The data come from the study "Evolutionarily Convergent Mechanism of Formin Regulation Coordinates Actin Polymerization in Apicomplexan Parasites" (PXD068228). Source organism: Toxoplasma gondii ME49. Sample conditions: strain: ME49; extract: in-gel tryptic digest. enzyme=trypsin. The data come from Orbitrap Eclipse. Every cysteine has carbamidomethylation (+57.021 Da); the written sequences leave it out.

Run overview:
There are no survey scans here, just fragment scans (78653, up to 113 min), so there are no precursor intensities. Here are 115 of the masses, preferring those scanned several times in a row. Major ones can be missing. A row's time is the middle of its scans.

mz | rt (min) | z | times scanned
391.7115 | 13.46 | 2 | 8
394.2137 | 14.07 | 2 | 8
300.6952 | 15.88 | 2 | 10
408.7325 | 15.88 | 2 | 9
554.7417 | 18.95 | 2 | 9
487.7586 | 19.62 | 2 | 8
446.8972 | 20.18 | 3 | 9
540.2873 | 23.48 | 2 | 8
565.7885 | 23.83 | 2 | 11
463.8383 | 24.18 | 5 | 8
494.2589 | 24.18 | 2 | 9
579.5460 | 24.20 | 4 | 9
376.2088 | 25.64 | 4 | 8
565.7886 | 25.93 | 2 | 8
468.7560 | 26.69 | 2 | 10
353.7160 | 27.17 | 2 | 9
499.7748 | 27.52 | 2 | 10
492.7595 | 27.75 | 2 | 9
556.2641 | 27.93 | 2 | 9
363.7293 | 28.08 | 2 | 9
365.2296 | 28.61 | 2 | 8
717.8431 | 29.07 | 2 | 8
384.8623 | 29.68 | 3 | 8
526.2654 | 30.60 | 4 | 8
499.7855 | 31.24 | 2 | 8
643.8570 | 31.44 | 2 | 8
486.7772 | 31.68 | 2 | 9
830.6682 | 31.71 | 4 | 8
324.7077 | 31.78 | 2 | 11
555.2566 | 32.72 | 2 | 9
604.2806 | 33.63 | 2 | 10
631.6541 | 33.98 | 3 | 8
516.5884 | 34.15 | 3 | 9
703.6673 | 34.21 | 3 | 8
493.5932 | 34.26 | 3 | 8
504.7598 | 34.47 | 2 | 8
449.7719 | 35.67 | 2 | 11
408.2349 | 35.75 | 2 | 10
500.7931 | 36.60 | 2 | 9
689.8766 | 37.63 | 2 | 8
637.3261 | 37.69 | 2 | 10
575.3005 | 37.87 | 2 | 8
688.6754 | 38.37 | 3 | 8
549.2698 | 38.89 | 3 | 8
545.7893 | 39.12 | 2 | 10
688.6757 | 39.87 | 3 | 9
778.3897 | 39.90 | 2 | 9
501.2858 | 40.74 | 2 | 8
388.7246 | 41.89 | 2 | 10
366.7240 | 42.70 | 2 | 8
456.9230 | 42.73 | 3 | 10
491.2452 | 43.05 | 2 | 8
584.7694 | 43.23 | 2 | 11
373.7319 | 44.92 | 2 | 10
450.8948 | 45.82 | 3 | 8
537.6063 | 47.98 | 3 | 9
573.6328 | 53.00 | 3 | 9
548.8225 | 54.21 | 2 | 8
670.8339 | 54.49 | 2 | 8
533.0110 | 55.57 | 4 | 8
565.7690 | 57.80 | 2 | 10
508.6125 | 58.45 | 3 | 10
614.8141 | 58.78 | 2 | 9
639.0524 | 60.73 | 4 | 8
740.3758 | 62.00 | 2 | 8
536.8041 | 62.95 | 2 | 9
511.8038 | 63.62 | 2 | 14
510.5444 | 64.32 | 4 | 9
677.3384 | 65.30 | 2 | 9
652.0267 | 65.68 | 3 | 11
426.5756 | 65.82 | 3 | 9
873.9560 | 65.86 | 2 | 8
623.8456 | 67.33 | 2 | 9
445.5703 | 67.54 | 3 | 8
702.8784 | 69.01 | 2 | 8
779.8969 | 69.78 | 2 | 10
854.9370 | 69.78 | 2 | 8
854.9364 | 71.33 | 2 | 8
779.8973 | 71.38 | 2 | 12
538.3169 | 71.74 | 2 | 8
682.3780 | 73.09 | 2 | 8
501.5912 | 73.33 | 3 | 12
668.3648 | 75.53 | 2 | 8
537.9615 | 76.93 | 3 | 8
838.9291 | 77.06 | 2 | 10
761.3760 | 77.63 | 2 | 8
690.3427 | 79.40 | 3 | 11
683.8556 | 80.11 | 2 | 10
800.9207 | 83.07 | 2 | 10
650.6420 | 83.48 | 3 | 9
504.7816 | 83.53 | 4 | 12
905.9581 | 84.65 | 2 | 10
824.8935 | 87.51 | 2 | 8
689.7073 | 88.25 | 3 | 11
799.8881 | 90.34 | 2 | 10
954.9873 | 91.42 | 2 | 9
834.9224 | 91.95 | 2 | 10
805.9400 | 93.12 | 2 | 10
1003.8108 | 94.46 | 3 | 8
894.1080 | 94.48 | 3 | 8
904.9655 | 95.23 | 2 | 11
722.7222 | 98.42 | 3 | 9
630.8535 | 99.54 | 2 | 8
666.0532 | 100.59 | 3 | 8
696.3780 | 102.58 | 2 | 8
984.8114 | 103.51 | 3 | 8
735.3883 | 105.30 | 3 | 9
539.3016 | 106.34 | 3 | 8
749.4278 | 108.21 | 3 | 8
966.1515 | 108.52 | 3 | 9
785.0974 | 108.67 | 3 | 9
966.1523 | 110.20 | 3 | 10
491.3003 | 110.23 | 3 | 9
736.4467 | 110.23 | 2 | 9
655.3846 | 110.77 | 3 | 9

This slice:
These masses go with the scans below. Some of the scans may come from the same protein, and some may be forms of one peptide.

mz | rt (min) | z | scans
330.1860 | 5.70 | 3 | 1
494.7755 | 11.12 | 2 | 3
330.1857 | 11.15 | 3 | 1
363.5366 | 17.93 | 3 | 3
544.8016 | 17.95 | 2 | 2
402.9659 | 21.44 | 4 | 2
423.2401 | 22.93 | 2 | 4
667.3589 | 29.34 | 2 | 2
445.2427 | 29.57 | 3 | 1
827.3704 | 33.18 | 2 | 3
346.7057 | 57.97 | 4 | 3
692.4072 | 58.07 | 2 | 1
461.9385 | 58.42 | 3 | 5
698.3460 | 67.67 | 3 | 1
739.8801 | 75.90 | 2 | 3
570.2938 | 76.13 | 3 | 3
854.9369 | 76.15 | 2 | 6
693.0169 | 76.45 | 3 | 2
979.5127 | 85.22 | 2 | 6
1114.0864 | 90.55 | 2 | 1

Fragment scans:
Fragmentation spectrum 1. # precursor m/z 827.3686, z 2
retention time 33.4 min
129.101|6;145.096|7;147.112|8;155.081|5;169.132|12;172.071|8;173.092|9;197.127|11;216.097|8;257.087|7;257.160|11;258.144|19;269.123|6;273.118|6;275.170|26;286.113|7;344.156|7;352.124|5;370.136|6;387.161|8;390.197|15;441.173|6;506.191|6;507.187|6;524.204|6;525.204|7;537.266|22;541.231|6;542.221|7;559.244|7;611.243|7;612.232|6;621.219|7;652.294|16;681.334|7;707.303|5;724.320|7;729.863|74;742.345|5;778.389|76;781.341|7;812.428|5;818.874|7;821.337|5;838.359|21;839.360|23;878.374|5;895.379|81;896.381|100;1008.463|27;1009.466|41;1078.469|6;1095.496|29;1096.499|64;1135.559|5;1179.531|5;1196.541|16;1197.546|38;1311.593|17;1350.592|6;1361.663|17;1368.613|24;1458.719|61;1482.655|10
Labelled peaks: {"147.112": "y1 +K", "275.170": "y2 +Q", "390.197": "y3 +D", "537.266": "y4 +F", "652.294": "y5 +D", "781.341": "y6 +E", "838.359": "y7 +G", "895.379": "y8 +G", "1008.463": "y9 +L", "1095.496": "y10 +S", "1196.541": "y11 +T", "173.092": "b2 +AT", "344.156": "b4 +NG", "559.244": "b6 +NT", "129.101": "y1-H2O", "257.160": "y2-H2O", "258.144": "y2-NH3", "821.337": "y7-NH3", "1078.469": "y10-NH3", "1350.592": "y13-NH3", "155.081": "b2-H2O", "269.123": "b3-H2O", "441.173": "b5-NH3", "541.231": "b6-H2O", "542.221": "b6-NH3", "742.345": "b8-NH3", "145.096": "a2", "273.118": "internal TNG", "286.113": "internal NGN", "387.161": "internal TNGN", "506.191": "internal DFDQ"}
Peptide call: ATNGNTSLGGEDFDQK [near certain]

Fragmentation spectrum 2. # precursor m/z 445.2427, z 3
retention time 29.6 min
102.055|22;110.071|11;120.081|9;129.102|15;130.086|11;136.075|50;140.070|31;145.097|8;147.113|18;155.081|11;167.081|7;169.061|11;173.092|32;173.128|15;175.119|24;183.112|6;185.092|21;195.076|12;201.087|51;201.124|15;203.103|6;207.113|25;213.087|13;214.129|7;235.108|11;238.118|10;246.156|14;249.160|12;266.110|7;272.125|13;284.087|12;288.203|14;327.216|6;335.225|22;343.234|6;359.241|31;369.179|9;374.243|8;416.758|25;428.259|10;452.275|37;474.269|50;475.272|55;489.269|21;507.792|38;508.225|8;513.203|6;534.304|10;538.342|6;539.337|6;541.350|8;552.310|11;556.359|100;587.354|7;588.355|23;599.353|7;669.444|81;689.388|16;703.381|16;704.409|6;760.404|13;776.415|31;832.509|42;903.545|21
Labelled peaks: {"147.113": "y1 +K", "343.234": "y3 +PV", "556.359": "y5 +GR", "669.444": "y6 +I", "335.225": "y6++", "832.509": "y7 +Y", "416.758": "y7++", "903.545": "y8 +A", "452.275": "y8++", "552.310": "y10++ +AE", "129.102": "y1-H2O", "130.086": "y1-NH3", "539.337": "y5-NH3", "507.792": "y9-H2O++", "213.087": "b2-H2O", "102.055": "a1", "203.103": "a2", "145.097": "internal TA-CO", "155.081": "internal TA-H2O", "173.092": "internal TA", "201.087": "internal AE", "207.113": "internal AY-CO", "214.129": "internal GR", "235.108": "internal AY", "272.125": "internal AEA", "327.216": "internal IGR", "136.075": "imm(Y)"}
Peptide call: ETAEAYIGRPVK [near certain]

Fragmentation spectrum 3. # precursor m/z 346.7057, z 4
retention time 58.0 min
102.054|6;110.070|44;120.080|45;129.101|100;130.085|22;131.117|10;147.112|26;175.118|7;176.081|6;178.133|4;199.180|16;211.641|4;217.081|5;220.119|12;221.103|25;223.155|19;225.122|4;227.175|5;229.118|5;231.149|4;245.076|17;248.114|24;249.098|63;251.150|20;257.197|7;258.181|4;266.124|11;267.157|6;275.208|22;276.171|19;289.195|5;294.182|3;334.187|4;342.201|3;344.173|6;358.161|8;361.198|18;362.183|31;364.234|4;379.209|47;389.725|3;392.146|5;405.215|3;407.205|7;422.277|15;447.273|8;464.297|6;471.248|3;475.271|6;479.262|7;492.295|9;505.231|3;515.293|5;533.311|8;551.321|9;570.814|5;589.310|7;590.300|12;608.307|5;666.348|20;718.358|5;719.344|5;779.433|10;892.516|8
Labelled peaks: {"147.112": "y1 +K", "275.208": "y2 +K", "422.277": "y3 +F", "211.641": "y3++", "551.321": "y4 +E", "666.348": "y5 +D", "779.433": "y6 +I", "892.516": "y7 +L", "515.293": "y8++ +H", "227.175": "b2 +IL", "492.295": "b4 +QH", "129.101": "y1-H2O", "130.085": "y1-NH3", "257.197": "y2-H2O", "258.181": "y2-NH3", "533.311": "y4-H2O", "267.157": "y4-H2O++", "570.814": "y9-NH3++", "475.271": "b4-NH3", "199.180": "a2", "464.297": "a4", "342.201": "precursor-H2O++++", "358.161": "internal IDE", "364.234": "internal HLI", "379.209": "internal LQH", "392.146": "internal DEF", "405.215": "internal EFK", "471.248": "internal LIDE", "479.262": "internal HLID", "505.231": "internal IDEF", "102.054": "imm(E)", "110.070": "imm(H)", "120.080": "imm(F)"}
Peptide call: ILQHLIDEFKK [near certain]

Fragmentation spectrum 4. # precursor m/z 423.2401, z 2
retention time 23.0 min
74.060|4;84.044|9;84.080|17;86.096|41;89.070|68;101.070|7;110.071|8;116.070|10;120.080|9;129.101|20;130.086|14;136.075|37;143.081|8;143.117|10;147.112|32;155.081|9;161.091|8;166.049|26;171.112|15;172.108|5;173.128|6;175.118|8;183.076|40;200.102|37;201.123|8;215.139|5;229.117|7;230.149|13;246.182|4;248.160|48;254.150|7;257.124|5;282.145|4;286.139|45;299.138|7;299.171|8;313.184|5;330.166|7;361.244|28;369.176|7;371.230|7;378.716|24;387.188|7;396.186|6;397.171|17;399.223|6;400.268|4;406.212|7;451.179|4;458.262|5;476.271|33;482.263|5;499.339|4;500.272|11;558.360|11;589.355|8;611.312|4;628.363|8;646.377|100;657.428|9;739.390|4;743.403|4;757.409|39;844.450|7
Labelled peaks: {"147.112": "y1 +K", "248.160": "y2 +T", "361.244": "y3 +L", "476.271": "y4 +D", "589.355": "y5 +I", "646.377": "y6 +G", "200.102": "b2 +AQ", "257.124": "b3 +G", "129.101": "y1-H2O", "130.086": "y1-NH3", "230.149": "y2-H2O", "458.262": "y4-H2O", "628.363": "y6-H2O", "757.409": "y7-NH3", "378.716": "y7-H2O++", "183.076": "b2-NH3", "172.108": "a2", "143.117": "internal GI-CO", "171.112": "internal GI", "201.123": "internal ID-CO", "215.139": "internal LT", "229.117": "internal ID", "286.139": "internal GID", "299.171": "internal QGI", "330.166": "internal DLT", "399.223": "internal GIDL", "74.060": "imm(T)", "84.044": "imm(Q-NH3)", "84.080": "imm(K-NH3)", "86.096": "imm(L/I)", "101.070": "imm(Q)"}
Peptide call: AQGIDLTK [near certain]

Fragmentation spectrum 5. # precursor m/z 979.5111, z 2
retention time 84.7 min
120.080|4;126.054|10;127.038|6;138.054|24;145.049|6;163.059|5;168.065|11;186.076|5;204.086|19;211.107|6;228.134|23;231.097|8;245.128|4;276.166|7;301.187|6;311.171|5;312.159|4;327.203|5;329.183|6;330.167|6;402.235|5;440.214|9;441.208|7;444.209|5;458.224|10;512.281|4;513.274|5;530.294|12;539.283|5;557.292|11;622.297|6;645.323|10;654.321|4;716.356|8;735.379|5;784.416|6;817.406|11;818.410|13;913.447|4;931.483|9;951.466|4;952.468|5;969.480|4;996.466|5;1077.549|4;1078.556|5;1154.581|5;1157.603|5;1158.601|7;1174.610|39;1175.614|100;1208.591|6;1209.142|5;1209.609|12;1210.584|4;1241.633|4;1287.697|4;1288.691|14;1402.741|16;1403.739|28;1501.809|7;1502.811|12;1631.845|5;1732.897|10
Labelled peaks: {"301.187": "y3 +GPK", "402.235": "y4 +T", "530.294": "y5 +Q", "645.323": "y6 +D", "716.356": "y7 +A", "817.406": "y8 +T", "1077.549": "y10 +FI", "539.283": "y10++", "1174.610": "y11 +P", "1287.697": "y12 +L", "228.134": "b2 +VQ", "329.183": "b3 +T", "458.224": "b4 +E", "557.292": "b5 +V", "784.416": "b7 +NL", "512.281": "y5-H2O", "211.107": "b2-NH3", "311.171": "b3-H2O", "312.159": "b3-NH3", "440.214": "b4-H2O", "327.203": "internal VNL", "330.167": "internal TEV", "444.209": "internal TEVN", "120.080": "imm(F)", "1078.556": "y10 isotope"}
Peptide call: VQTEVNLPFITADQTGPK [near certain]

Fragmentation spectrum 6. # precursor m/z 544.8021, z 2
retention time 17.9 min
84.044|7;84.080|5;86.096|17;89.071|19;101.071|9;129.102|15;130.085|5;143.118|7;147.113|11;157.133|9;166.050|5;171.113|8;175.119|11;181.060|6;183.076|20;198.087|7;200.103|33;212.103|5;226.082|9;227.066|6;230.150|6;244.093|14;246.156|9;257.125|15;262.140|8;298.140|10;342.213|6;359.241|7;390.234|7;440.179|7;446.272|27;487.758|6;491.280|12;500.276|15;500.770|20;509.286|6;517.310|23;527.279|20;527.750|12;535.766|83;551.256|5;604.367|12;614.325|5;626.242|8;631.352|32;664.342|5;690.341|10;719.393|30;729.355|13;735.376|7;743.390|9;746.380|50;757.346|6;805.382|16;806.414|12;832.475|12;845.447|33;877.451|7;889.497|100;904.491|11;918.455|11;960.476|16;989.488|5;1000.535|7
Relative to scan 4, this peptide measures about 243.12 Da heavier. Recurring here: that scan's b2, b3 and y1. Moved by the same mass: scan 4's y2 to 491.280 (y4 here), y3 to 604.367 (y5 here), y4 to 719.393 (y6 here), y5 to 832.475 (y7 here), y6 to 889.497 (y8 here).
Labelled peaks: {"147.113": "y1 +K", "262.140": "y2 +D", "390.234": "y3 +K", "491.280": "y4 +T", "604.367": "y5 +L", "719.393": "y6 +D", "832.475": "y7 +I", "889.497": "y8 +G", "509.286": "y9++ +Q", "200.103": "b2 +AQ", "257.125": "b3 +G", "129.102": "y1-H2O", "130.085": "y1-NH3", "1000.535": "y9-NH3", "500.276": "y9-H2O++", "500.770": "y9-NH3++", "183.076": "b2-NH3", "84.044": "imm(Q-NH3)", "84.080": "imm(K-NH3)", "86.096": "imm(L/I)", "101.071": "imm(Q)"}
Peptide call: AQGIDLTKDK [near certain]

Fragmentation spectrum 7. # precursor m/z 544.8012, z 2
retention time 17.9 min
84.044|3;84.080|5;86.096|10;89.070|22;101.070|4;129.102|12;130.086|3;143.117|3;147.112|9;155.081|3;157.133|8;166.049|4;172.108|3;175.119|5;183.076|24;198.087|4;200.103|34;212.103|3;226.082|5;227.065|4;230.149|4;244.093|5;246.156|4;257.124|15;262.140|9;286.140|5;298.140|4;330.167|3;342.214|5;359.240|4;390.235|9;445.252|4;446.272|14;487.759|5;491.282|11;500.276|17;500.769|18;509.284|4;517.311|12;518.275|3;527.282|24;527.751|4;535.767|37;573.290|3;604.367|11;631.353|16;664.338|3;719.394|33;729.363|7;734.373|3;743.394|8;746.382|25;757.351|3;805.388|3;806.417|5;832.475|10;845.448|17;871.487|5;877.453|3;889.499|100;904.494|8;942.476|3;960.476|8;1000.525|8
The same precursor as scan 6 and at about the same time. Shared peaks include that scan's y2, y3, y4, y5, y6, y7, y8 and y9++.
Labelled peaks: {"147.112": "y1 +K", "262.140": "y2 +D", "390.235": "y3 +K", "491.282": "y4 +T", "604.367": "y5 +L", "719.394": "y6 +D", "832.475": "y7 +I", "889.499": "y8 +G", "445.252": "y8++", "509.284": "y9++ +Q", "200.103": "b2 +AQ", "257.124": "b3 +G", "129.102": "y1-H2O", "130.086": "y1-NH3", "871.487": "y8-H2O", "1000.525": "y9-NH3", "500.276": "y9-H2O++", "500.769": "y9-NH3++", "183.076": "b2-NH3", "172.108": "a2", "230.149": "internal TK", "286.140": "internal GID", "330.167": "internal DLT", "84.044": "imm(Q-NH3)", "84.080": "imm(K-NH3)", "86.096": "imm(L/I)", "101.070": "imm(Q)"}
Peptide call: AQGIDLTKDK [near certain]

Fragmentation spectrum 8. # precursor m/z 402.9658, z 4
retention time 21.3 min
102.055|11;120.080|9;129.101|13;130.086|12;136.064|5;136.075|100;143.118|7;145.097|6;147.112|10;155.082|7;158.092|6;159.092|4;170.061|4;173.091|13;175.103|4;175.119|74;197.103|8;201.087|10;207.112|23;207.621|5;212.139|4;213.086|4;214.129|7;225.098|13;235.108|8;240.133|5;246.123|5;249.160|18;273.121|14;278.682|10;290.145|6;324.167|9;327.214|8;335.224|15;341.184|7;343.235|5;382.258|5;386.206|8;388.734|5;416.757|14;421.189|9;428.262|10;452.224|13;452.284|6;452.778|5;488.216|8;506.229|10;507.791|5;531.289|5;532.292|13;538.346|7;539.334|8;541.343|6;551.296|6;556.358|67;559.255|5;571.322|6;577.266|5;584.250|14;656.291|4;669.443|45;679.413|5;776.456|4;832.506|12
Relative to scan 2, the neutral mass is about 275.13 Da heavier. Recurring here: scan 2's y1, y3, y5, y6, y6++, y7 and y7++.
Labelled peaks: {"147.112": "y1 +K", "343.235": "y3 +PV", "556.358": "y5 +GR", "278.682": "y5++", "669.443": "y6 +I", "335.224": "y6++", "832.506": "y7 +Y", "416.757": "y7++", "506.229": "b4", "577.266": "b5 +A", "129.101": "y1-H2O", "130.086": "y1-NH3", "539.334": "y5-NH3", "507.791": "y9-H2O++", "212.139": "b2-CH4SO", "341.184": "b3-CH4SO", "488.216": "b4-H2O", "559.255": "b5-H2O", "145.097": "internal TA-CO", "155.082": "internal TA-H2O", "173.091": "internal TA", "201.087": "internal AE", "207.112": "internal AY-CO", "214.129": "internal GR", "235.108": "internal AY", "327.214": "internal IGR", "102.055": "imm(E)", "136.075": "imm(Y)"}
Peptide call: M(ox)KETAEAYIGRPVK [near certain]
Further peaks fit a co-eluting peptide: SHVQVAYMDR (3+, m/z 402.53): y1 175.119, b2 225.098, y2 290.145, b3 324.167, y3 421.189, b4 452.224, b5 551.296, y4 584.250

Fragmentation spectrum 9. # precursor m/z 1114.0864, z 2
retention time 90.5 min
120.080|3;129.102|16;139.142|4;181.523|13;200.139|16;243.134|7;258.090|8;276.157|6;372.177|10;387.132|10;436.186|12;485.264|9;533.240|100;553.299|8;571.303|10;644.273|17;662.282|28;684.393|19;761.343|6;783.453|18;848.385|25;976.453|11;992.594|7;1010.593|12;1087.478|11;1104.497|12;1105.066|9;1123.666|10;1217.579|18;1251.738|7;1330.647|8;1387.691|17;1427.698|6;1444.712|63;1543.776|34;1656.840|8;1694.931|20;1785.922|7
Labelled peaks: {"276.157": "y2 +EK", "436.186": "y3 +C", "533.240": "y4 +P", "662.282": "y5 +E", "761.343": "y6 +V", "848.385": "y7 +S", "976.453": "y8 +Q", "1104.497": "y9 +Q", "1217.579": "y10 +L", "1330.647": "y11 +L", "1387.691": "y12 +G", "1444.712": "y13 +G", "1543.776": "y14 +V", "1656.840": "y15 +L", "1785.922": "y16 +E", "200.139": "b2 +AK", "571.303": "b5 +LEE", "684.393": "b6 +L", "783.453": "b7 +V", "1010.593": "b10 +GGL", "1123.666": "b11 +L", "1251.738": "b12 +Q", "1694.931": "b16", "129.102": "y1-H2O", "644.273": "y5-H2O", "1087.478": "y9-NH3", "1427.698": "y13-NH3", "553.299": "b5-H2O", "992.594": "b10-H2O", "1105.066": "precursor-H2O++", "243.134": "internal LE", "258.090": "internal PC", "372.177": "internal LEE", "387.132": "internal EPC", "485.264": "internal LEEL"}
Peptide call: AKLEELVGGLLQQSVEPCEK [near certain]

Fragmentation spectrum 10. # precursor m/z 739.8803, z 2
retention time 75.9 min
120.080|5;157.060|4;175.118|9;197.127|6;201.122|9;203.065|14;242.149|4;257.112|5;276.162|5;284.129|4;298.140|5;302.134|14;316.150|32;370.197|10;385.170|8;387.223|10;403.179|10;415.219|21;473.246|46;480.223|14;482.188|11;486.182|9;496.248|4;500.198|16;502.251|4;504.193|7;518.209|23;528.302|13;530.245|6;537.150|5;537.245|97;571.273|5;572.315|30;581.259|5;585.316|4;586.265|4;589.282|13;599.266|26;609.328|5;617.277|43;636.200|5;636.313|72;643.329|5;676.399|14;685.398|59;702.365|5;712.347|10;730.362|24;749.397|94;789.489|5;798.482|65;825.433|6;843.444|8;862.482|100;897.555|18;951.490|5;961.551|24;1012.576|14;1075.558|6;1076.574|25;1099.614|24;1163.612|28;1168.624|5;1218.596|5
Labelled peaks: {"175.118": "y1 +R", "480.223": "y4 +GM(ox)T", "537.245": "y5 +G", "636.313": "y6 +V", "749.397": "y7 +L", "862.482": "y8 +I", "961.551": "y9 +V", "1076.574": "y10 +D", "1163.612": "y11 +S", "203.065": "b2 +SD", "316.150": "b3 +L", "403.179": "b4 +S", "518.209": "b5 +D", "617.277": "b6 +V", "730.362": "b7 +I", "843.444": "b8 +L", "473.246": "y5-CH4SO", "572.315": "y6-CH4SO", "685.398": "y7-CH4SO", "798.482": "y8-CH4SO", "897.555": "y9-CH4SO", "1012.576": "y10-CH4SO", "1099.614": "y11-CH4SO", "298.140": "b3-H2O", "385.170": "b4-H2O", "500.198": "b5-H2O", "599.266": "b6-H2O", "712.347": "b7-H2O", "825.433": "b8-H2O", "589.282": "a6", "702.365": "a7", "201.122": "internal LS", "302.134": "internal SDV", "415.219": "internal LSDV"}
Peptide call: SDLSDVILVGGM(ox)TR [near certain]

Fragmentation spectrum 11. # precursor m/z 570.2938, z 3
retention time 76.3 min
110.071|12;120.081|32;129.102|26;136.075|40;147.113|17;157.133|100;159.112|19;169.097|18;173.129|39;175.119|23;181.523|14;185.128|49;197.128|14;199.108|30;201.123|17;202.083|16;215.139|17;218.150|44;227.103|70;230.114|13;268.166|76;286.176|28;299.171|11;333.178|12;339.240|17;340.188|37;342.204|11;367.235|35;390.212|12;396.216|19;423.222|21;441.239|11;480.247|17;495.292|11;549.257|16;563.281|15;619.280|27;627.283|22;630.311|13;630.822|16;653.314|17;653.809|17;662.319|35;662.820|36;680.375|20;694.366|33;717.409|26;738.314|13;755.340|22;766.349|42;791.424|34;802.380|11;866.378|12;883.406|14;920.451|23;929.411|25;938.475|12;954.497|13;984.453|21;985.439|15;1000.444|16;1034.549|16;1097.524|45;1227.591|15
Labelled peaks: {"147.113": "y1 +K", "218.150": "y2 +A", "333.178": "y3 +D", "480.247": "y4 +F", "627.283": "y5 +M(ox)", "755.340": "y6 +Q", "883.406": "y7 +Q", "984.453": "y8 +T", "1097.524": "y9 +L", "662.319": "y11++ +PE", "185.128": "b2 +AL", "286.176": "b3 +T", "129.102": "y1-H2O", "201.123": "y2-NH3", "563.281": "y5-CH4SO", "738.314": "y6-NH3", "866.378": "y7-NH3", "920.451": "y8-CH4SO", "653.314": "y11-H2O++", "653.809": "y11-NH3++", "268.166": "b3-H2O", "367.235": "b4-H2O", "157.133": "a2", "197.128": "internal VP", "199.108": "internal PE-CO", "215.139": "internal LT", "227.103": "internal PE", "230.114": "internal TQ", "340.188": "internal PEL", "441.239": "internal PELT", "120.081": "imm(F)", "662.820": "y11++ isotope"}
Peptide call: ALTVPELTQQM(ox)FDAK as its M+1 isotope [very likely]

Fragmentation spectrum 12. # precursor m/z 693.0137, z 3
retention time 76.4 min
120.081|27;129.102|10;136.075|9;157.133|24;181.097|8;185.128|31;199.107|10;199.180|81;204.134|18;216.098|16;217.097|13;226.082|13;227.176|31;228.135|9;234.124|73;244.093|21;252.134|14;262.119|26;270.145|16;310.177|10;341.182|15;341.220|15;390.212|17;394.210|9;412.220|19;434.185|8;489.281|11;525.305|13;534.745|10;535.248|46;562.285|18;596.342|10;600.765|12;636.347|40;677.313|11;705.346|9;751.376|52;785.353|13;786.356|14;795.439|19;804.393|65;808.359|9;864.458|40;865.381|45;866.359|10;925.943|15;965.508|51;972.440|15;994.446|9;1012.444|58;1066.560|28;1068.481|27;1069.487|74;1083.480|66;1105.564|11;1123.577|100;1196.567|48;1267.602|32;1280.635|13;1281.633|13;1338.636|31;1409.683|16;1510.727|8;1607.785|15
Labelled peaks: {"204.134": "y2 +GK", "434.185": "y4 +DD", "562.285": "y5 +K", "677.313": "y6 +D", "808.359": "y7 +M", "865.381": "y8 +G", "1012.444": "y9 +F", "1083.480": "y10 +A", "1196.567": "y11 +L", "1267.602": "y12 +A", "1338.636": "y13 +A", "1409.683": "y14 +A", "705.346": "y14++", "1510.727": "y15 +T", "1607.785": "y16 +P", "804.393": "y16++", "925.943": "y18++ +NE", "227.176": "b2 +II", "341.220": "b3 +N", "129.102": "y1-H2O", "994.446": "y9-H2O", "864.458": "b9-NH3", "199.180": "a2", "157.133": "internal AL-CO", "181.097": "internal PT-H2O", "185.128": "internal AL", "199.107": "internal PT", "216.098": "internal NE-CO", "226.082": "internal NE-H2O", "228.135": "internal IN", "244.093": "internal NE", "252.134": "internal PTA-H2O", "270.145": "internal PTA", "341.182": "internal PTAA", "412.220": "internal PTAAA", "525.305": "internal PTAAAL", "120.081": "imm(F)"}
Peptide call: IINEPTAAALAFGMDKDDGK [near certain]
Further peaks fit a co-eluting peptide: NFGTTLDFVTNR (2+, m/z 692.85): b2 262.119, y3 390.212, y4 489.281, y5 636.347, y6 751.376, y8 965.508, y9 1066.560, y10 1123.577

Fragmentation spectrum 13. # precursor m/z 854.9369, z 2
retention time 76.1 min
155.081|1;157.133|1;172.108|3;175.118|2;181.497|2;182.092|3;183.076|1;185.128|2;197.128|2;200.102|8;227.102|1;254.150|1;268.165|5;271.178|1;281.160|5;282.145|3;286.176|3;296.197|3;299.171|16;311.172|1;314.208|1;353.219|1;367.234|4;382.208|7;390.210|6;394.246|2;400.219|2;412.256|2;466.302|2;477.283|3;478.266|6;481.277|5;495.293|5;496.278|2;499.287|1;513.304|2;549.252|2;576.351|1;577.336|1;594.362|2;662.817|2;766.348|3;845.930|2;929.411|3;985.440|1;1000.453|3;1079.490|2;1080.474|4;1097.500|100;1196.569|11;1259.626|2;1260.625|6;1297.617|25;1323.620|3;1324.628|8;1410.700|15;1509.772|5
Labelled peaks: {"175.118": "y1 +R", "390.210": "y3 +SQ", "766.348": "y6 +FND", "929.411": "y7 +Y", "1000.453": "y8 +A", "1097.500": "y9 +P", "549.252": "y9++", "1196.569": "y10 +V", "1297.617": "y11 +T", "1410.700": "y12 +I", "1509.772": "y13 +V", "200.102": "b2 +QA", "299.171": "b3 +V", "412.256": "b4 +I", "513.304": "b5 +T", "1079.490": "y9-H2O", "1080.474": "y9-NH3", "182.092": "b2-H2O", "183.076": "b2-NH3", "281.160": "b3-H2O", "282.145": "b3-NH3", "394.246": "b4-H2O", "495.293": "b5-H2O", "496.278": "b5-NH3", "594.362": "b6-H2O", "172.108": "a2", "271.178": "a3", "845.930": "precursor-H2O++", "197.128": "internal VP", "268.165": "internal VPA", "296.197": "internal VIT-H2O", "314.208": "internal VIT"}
Peptide call: QAVITVPAYFNDSQR [near certain]

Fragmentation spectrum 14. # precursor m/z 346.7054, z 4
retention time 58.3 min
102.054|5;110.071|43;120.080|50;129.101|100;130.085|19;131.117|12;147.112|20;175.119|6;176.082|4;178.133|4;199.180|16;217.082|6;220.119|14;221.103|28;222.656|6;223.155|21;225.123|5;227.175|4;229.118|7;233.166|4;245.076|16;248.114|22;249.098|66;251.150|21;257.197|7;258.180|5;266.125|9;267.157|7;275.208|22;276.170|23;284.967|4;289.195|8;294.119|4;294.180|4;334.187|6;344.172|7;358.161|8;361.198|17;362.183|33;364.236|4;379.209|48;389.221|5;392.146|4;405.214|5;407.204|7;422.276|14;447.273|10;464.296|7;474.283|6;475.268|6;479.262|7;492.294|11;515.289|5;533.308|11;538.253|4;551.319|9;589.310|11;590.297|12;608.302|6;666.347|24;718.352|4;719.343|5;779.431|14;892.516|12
Same precursor as scan 3 and at about the same time. Recurring here: scan 3's y1, y2, y3, y4, y5, y6, y7 and y8++.
Labelled peaks: {"147.112": "y1 +K", "275.208": "y2 +K", "422.276": "y3 +F", "551.319": "y4 +E", "666.347": "y5 +D", "779.431": "y6 +I", "892.516": "y7 +L", "515.289": "y8++ +H", "227.175": "b2 +IL", "492.294": "b4 +QH", "129.101": "y1-H2O", "130.085": "y1-NH3", "257.197": "y2-H2O", "258.180": "y2-NH3", "533.308": "y4-H2O", "267.157": "y4-H2O++", "474.283": "b4-H2O", "475.268": "b4-NH3", "199.180": "a2", "464.296": "a4", "358.161": "internal IDE", "364.236": "internal HLI", "379.209": "internal LQH", "392.146": "internal DEF", "405.214": "internal EFK", "479.262": "internal HLID", "102.054": "imm(E)", "110.071": "imm(H)", "120.080": "imm(F)"}
Peptide call: ILQHLIDEFKK [near certain]

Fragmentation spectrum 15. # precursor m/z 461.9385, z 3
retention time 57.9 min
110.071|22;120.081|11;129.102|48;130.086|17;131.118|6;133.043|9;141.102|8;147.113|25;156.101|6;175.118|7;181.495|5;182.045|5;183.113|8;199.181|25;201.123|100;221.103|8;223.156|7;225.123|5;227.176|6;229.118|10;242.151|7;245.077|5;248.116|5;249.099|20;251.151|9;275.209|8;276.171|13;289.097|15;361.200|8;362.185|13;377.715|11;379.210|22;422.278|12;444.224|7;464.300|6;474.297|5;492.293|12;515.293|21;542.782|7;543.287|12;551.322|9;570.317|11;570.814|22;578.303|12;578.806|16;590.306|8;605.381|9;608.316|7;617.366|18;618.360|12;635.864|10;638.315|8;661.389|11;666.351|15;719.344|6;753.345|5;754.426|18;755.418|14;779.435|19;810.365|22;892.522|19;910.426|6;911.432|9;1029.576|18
The same neutral mass as scan 3, in a different charge state and at about the same time. Shared peaks include that scan's y1, y2, y3, y4, y5, y6, y7 and y8++.
Labelled peaks: {"147.113": "y1 +K", "275.209": "y2 +K", "422.278": "y3 +F", "551.322": "y4 +E", "666.351": "y5 +D", "779.435": "y6 +I", "892.522": "y7 +L", "1029.576": "y8 +H", "515.293": "y8++", "635.864": "y10++ +LQ", "227.176": "b2 +IL", "492.293": "b4 +QH", "605.381": "b5 +L", "129.102": "y1-H2O", "130.086": "y1-NH3", "570.317": "y9-H2O++", "570.814": "y9-NH3++", "199.181": "a2", "464.300": "a4", "379.210": "internal LQH", "110.071": "imm(H)", "120.081": "imm(F)"}
Peptide call: ILQHLIDEFKK [near certain]

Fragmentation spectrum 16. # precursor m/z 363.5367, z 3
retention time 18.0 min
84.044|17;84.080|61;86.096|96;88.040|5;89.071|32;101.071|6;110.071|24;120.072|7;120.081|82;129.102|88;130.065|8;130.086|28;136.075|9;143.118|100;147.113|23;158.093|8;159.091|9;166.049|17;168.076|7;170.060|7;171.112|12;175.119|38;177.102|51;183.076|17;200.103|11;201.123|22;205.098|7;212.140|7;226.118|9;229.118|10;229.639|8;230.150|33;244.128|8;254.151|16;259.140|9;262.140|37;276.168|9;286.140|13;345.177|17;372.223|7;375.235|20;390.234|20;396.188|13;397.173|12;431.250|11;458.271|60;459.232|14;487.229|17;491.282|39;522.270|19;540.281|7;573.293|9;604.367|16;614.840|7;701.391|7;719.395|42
Same neutral mass as scan 7, at another charge and at about the same time. Shared peaks include that scan's b2, y1, y2, y3, y4, y5 and y6.
Labelled peaks: {"147.113": "y1 +K", "262.140": "y2 +D", "390.234": "y3 +K", "491.282": "y4 +T", "604.367": "y5 +L", "719.395": "y6 +D", "200.103": "b2 +AQ", "129.102": "y1-H2O", "130.086": "y1-NH3", "244.128": "y2-H2O", "372.223": "y3-H2O", "183.076": "b2-NH3", "286.140": "internal GID", "345.177": "internal TKD", "84.044": "imm(Q-NH3)", "84.080": "imm(K-NH3)", "86.096": "imm(L/I)", "88.040": "imm(D)", "101.071": "imm(Q)"}
Peptide call: AQGIDLTKDK [near certain]

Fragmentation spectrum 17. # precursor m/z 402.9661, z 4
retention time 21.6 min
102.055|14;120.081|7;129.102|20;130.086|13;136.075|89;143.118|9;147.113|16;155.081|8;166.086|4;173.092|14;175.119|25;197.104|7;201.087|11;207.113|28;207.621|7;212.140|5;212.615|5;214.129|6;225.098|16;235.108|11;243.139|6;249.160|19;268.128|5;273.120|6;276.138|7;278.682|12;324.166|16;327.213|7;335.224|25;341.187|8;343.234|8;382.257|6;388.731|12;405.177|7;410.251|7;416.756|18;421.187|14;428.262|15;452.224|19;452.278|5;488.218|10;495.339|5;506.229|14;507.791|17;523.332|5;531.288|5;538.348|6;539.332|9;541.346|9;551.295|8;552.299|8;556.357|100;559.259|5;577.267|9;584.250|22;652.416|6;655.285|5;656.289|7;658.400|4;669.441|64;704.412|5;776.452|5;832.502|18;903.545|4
The same precursor as scan 8 and at about the same time. Recurring here: scan 8's y1, y3, y5, y5++, y6, y6++, y7 and y7++.
Labelled peaks: {"147.113": "y1 +K", "343.234": "y3 +PV", "556.357": "y5 +GR", "278.682": "y5++", "669.441": "y6 +I", "335.224": "y6++", "832.502": "y7 +Y", "416.756": "y7++", "903.545": "y8 +A", "452.278": "y8++", "276.138": "b2 +M(ox)K", "405.177": "b3 +E", "506.229": "b4 +T", "577.267": "b5 +A", "129.102": "y1-H2O", "130.086": "y1-NH3", "539.332": "y5-NH3", "652.416": "y6-NH3", "507.791": "y9-H2O++", "212.140": "b2-CH4SO", "488.218": "b4-H2O", "559.259": "b5-H2O", "155.081": "internal TA-H2O", "173.092": "internal TA", "201.087": "internal AE", "207.113": "internal AY-CO", "214.129": "internal GR", "235.108": "internal AY", "327.213": "internal IGR", "410.251": "internal GRPV", "102.055": "imm(E)", "136.075": "imm(Y)"}
Peptide call: M(ox)KETAEAYIGRPVK [near certain]
Further peaks fit a co-eluting peptide: SHVQVAYMDR (3+, m/z 402.53): y1 175.119, b2 225.098, b3 324.166, y3 421.187, b4 452.224, b5 551.295, y4 584.250, y5 655.285

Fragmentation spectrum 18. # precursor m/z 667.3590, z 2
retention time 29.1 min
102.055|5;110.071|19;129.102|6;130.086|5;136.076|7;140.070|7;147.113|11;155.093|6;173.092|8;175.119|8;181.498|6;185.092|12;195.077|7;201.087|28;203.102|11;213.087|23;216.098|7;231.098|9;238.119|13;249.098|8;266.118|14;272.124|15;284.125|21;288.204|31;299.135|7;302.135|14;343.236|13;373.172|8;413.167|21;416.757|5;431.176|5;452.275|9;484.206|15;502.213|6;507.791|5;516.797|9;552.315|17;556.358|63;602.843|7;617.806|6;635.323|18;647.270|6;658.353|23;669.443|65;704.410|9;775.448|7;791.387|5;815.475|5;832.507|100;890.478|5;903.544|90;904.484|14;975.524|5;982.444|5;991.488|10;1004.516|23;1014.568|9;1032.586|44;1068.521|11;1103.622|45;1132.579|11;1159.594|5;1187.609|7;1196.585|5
Same neutral mass as scan 2, at another charge and at about the same time. Recurring here: scan 2's y3, y5, y6, y7, y7++, y8, y8++ and y10++.
Labelled peaks: {"147.113": "y1 +K", "343.236": "y3 +PV", "556.358": "y5 +GR", "669.443": "y6 +I", "832.507": "y7 +Y", "416.757": "y7++", "903.544": "y8 +A", "452.275": "y8++", "1032.586": "y9 +E", "516.797": "y9++", "1103.622": "y10 +A", "552.315": "y10++", "602.843": "y11++ +T", "231.098": "b2 +ET", "302.135": "b3 +A", "431.176": "b4 +E", "502.213": "b5 +A", "991.488": "b9", "1187.609": "b11 +PV", "129.102": "y1-H2O", "130.086": "y1-NH3", "815.475": "y7-NH3", "1014.568": "y9-H2O", "507.791": "y9-H2O++", "213.087": "b2-H2O", "284.125": "b3-H2O", "413.167": "b4-H2O", "484.206": "b5-H2O", "647.270": "b6-H2O", "102.055": "a1", "203.102": "a2", "658.353": "precursor-H2O++", "173.092": "internal TA", "201.087": "internal AE", "272.124": "internal AEA", "373.172": "internal TAEA", "136.076": "imm(Y)"}
Peptide call: ETAEAYIGRPVK [near certain]

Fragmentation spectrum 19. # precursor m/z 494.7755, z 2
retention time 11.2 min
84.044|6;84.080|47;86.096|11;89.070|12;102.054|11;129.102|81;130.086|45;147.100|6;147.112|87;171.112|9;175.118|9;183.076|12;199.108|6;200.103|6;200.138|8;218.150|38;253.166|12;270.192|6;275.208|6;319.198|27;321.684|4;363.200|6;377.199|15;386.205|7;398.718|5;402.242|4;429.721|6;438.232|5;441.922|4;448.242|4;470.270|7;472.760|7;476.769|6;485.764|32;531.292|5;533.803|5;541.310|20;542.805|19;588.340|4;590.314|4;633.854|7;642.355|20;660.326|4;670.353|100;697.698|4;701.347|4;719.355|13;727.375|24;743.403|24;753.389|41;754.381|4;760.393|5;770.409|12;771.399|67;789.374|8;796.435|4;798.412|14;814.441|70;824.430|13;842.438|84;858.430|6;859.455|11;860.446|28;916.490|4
Labelled peaks: {"147.112": "y1 +K", "218.150": "y2 +A", "319.198": "y3 +T", "448.242": "y4 +E", "590.314": "y6 +AA", "719.355": "y7 +E", "438.232": "y8++ +R", "270.192": "b2 +LR", "470.270": "b4 +EA", "541.310": "b5 +A", "670.353": "b6 +E", "771.399": "b7 +T", "386.205": "b7++", "842.438": "b8 +A", "129.102": "y1-H2O", "130.086": "y1-NH3", "200.138": "y2-H2O", "701.347": "y7-H2O", "858.430": "y8-NH3", "429.721": "y8-NH3++", "253.166": "b2-NH3", "753.389": "b7-H2O", "754.381": "b7-NH3", "377.199": "b7-H2O++", "824.430": "b8-H2O", "642.355": "a6", "743.403": "a7", "814.441": "a8", "485.764": "precursor-H2O++", "84.044": "imm(E-H2O)", "84.080": "imm(K-NH3)", "86.096": "imm(L/I)", "102.054": "imm(E)"}
Peptide call: LREAAETAK [near certain]

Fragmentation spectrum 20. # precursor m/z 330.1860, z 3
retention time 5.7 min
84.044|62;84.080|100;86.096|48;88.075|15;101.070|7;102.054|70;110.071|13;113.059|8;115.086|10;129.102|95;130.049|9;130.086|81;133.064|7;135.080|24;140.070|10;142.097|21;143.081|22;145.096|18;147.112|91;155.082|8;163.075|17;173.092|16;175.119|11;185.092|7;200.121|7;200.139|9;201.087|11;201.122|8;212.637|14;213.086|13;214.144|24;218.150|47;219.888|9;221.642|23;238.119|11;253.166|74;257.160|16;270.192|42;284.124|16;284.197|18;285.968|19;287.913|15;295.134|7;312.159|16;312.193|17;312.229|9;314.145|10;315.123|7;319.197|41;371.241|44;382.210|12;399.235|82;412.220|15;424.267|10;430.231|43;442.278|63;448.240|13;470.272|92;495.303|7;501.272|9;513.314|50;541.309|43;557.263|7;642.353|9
The same neutral mass as scan 19, in a different charge state, but 5 min earlier. Recurring here: that scan's b2, b4, b5, y1, y2, y3 and y4.
Labelled peaks: {"147.112": "y1 +K", "218.150": "y2 +A", "319.197": "y3 +T", "448.240": "y4 +E", "270.192": "b2 +LR", "399.235": "b3 +E", "200.121": "b3++", "470.272": "b4 +A", "541.309": "b5 +A", "129.102": "y1-H2O", "130.086": "y1-NH3", "200.139": "y2-H2O", "201.122": "y2-NH3", "430.231": "y4-H2O", "501.272": "y5-H2O", "253.166": "b2-NH3", "382.210": "b3-NH3", "371.241": "a3", "442.278": "a4", "513.314": "a5", "115.086": "internal AA-CO", "143.081": "internal AA", "145.096": "internal TA-CO", "155.082": "internal TA-H2O", "173.092": "internal TA", "201.087": "internal EA", "84.044": "imm(E-H2O)", "84.080": "imm(K-NH3)", "86.096": "imm(L/I)", "102.054": "imm(E)"}
Peptide call: LREAAETAK [near certain]

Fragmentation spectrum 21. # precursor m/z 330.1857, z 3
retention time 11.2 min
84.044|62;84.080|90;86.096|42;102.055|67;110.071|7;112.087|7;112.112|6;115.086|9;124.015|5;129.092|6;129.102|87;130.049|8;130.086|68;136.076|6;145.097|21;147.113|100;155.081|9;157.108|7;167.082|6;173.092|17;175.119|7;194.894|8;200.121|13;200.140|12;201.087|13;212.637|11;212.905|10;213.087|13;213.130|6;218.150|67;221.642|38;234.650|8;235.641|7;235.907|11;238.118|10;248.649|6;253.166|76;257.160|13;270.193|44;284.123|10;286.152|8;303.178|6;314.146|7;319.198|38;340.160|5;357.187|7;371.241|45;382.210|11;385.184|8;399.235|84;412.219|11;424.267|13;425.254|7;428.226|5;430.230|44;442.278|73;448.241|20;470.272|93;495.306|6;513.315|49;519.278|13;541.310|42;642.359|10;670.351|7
The same precursor as scan 20, but 5 min later. Shared peaks include that scan's b3, b3++, b4, b5, y1, y2, y3 and y4.
Labelled peaks: {"147.113": "y1 +K", "218.150": "y2 +A", "319.198": "y3 +T", "448.241": "y4 +E", "519.278": "y5 +A", "270.193": "b2 +LR", "399.235": "b3 +E", "200.121": "b3++", "470.272": "b4 +A", "235.641": "b4++", "541.310": "b5 +A", "670.351": "b6 +E", "129.102": "y1-H2O", "130.086": "y1-NH3", "200.140": "y2-H2O", "430.230": "y4-H2O", "253.166": "b2-NH3", "382.210": "b3-NH3", "371.241": "a3", "442.278": "a4", "513.315": "a5", "642.359": "a6", "145.097": "internal TA-CO", "155.081": "internal TA-H2O", "173.092": "internal TA", "201.087": "internal EA", "286.152": "internal RE", "357.187": "internal REA", "428.226": "internal REAA", "84.044": "imm(E-H2O)", "84.080": "imm(K-NH3)", "86.096": "imm(L/I)", "102.055": "imm(E)", "112.087": "imm(R-NH3)"}
Peptide call: LREAAETAK [near certain]

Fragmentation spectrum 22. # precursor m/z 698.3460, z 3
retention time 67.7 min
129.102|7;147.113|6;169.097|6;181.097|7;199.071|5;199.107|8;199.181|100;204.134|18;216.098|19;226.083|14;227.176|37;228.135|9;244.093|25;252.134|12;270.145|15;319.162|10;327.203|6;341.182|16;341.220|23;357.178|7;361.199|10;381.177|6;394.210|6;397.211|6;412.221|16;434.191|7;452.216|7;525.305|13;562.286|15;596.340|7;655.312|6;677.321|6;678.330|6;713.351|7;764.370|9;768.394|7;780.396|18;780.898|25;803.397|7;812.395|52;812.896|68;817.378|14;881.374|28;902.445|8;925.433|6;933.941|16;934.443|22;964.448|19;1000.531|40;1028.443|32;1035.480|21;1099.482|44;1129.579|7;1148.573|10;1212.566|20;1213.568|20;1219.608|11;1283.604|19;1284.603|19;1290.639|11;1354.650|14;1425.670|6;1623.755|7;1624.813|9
Compared with scan 12, this peptide measures about 16.00 Da heavier. The peaks in common include scan 12's b2, b3, y2, y4, y5 and y6. Shifted by that mass: that scan's y8 to 881.374, y9 to 1028.443, y10 to 1099.482, y11 to 1212.566, y12 to 1283.604.
Labelled peaks: {"147.113": "y1 +K", "204.134": "y2 +G", "319.162": "y3 +D", "434.191": "y4 +D", "562.286": "y5 +K", "677.321": "y6 +D", "881.374": "y8 +GM(ox)", "1028.443": "y9 +F", "1099.482": "y10 +A", "1212.566": "y11 +L", "1283.604": "y12 +A", "1354.650": "y13 +A", "1425.670": "y14 +A", "713.351": "y14++", "1623.755": "y16 +PT", "812.395": "y16++", "933.941": "y18++ +NE", "227.176": "b2 +II", "341.220": "b3 +N", "129.102": "y1-H2O", "817.378": "y8-CH4SO", "964.448": "y9-CH4SO", "1035.480": "y10-CH4SO", "1148.573": "y11-CH4SO", "1219.608": "y12-CH4SO", "1290.639": "y13-CH4SO", "780.396": "y16-CH4SO++", "803.397": "y16-H2O++", "925.433": "y18-NH3++", "199.181": "a2", "181.097": "internal PT-H2O", "199.107": "internal PT", "216.098": "internal NE-CO", "226.083": "internal NE-H2O", "228.135": "internal IN", "244.093": "internal NE", "252.134": "internal PTA-H2O", "270.145": "internal PTA", "327.203": "internal AAAL", "341.182": "internal PTAA", "357.178": "internal INE", "412.221": "internal PTAAA", "525.305": "internal PTAAAL", "780.898": "y16-CH4SO++ isotope", "812.896": "y16++ isotope", "934.443": "y18++ isotope", "1213.568": "y11 isotope", "1284.603": "y12 isotope"}
Peptide call: IINEPTAAALAFGM(ox)DKDDGK [near certain]

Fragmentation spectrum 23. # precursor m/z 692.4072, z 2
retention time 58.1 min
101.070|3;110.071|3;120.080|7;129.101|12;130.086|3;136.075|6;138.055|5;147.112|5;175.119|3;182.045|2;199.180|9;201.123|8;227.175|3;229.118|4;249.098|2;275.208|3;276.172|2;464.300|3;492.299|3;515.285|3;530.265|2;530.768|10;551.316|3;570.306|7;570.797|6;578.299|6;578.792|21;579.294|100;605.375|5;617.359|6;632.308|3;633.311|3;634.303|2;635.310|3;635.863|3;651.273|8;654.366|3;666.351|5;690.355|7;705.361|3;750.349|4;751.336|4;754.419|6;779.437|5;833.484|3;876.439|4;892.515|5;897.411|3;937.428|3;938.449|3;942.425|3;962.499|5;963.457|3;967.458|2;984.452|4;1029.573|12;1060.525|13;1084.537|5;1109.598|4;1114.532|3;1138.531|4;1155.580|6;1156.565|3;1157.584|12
The same neutral mass as scan 3, at another charge and at about the same time. The peaks in common include scan 3's b4, y1, y2, y4, y5, y6, y7 and y8++.
Labelled peaks: {"147.112": "y1 +K", "275.208": "y2 +K", "551.316": "y4 +EF", "666.351": "y5 +D", "779.437": "y6 +I", "892.515": "y7 +L", "1029.573": "y8 +H", "515.285": "y8++", "635.863": "y10++ +LQ", "227.175": "b2 +IL", "492.299": "b4 +QH", "605.375": "b5 +L", "833.484": "b7 +ID", "1109.598": "b9 +EF", "129.101": "y1-H2O", "130.086": "y1-NH3", "570.306": "y9-H2O++", "570.797": "y9-NH3++", "199.180": "a2", "464.300": "a4", "101.070": "imm(Q)", "110.071": "imm(H)", "120.080": "imm(F)"}
Peptide call: ILQHLIDEFKK [near certain]

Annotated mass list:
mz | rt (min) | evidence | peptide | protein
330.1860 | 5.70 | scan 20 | LREAAETAK | Heat shock protein (A0A125YYP6)
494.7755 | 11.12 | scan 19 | LREAAETAK | Heat shock protein (A0A125YYP6)
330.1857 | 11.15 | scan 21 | LREAAETAK | Heat shock protein (A0A125YYP6)
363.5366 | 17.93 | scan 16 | AQGIDLTKDK | Heat shock protein (A0A125YYP6)
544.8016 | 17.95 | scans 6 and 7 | AQGIDLTKDK | Heat shock protein (A0A125YYP6)
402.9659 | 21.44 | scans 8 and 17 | M(ox)KETAEAYIGRPVK | Heat shock protein (A0A125YYP6)
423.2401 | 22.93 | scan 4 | AQGIDLTK | Heat shock protein (A0A125YYP6)
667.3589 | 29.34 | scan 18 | ETAEAYIGRPVK | Heat shock protein (A0A125YYP6)
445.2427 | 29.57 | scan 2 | ETAEAYIGRPVK | Heat shock protein (A0A125YYP6)
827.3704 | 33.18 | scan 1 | ATNGNTSLGGEDFDQK | Heat shock protein (A0A125YYP6)
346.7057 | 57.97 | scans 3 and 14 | ILQHLIDEFKK | Heat shock protein (A0A125YYP6)
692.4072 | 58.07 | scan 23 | ILQHLIDEFKK | Heat shock protein (A0A125YYP6)
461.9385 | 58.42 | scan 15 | ILQHLIDEFKK | Heat shock protein (A0A125YYP6)
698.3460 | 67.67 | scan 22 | IINEPTAAALAFGM(ox)DKDDGK | Heat shock protein (A0A125YYP6)
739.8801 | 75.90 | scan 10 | SDLSDVILVGGM(ox)TR | Heat shock protein (A0A125YYP6)
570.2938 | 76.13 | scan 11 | ALTVPELTQQM(ox)FDAK as its M+1 isotope | a variant or close relative of Tubulin beta chain (P10878)
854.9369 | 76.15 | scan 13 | QAVITVPAYFNDSQR | Heat shock protein (A0A125YYP6)
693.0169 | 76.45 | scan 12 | IINEPTAAALAFGMDKDDGK | Heat shock protein (A0A125YYP6)
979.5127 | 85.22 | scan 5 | VQTEVNLPFITADQTGPK | Heat shock protein (A0A125YYP6)
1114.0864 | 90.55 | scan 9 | AKLEELVGGLLQQSVEPCEK | Heat shock protein (A0A125YYP6)

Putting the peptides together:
- Scans 1, 2, 3, 4, 5, 6, 7, 8, 9, 10, 12, 13, 14, 15, 16, 17, 18, 19, 20, 21, 22 and 23: 12 peptides of Heat shock protein (TGME49_251780, A0A125YYP6). These scans cover residues 228-256, 273-292, 320-356, 362-370, 377-394, 403-422 and 432-445 of its 728 residues.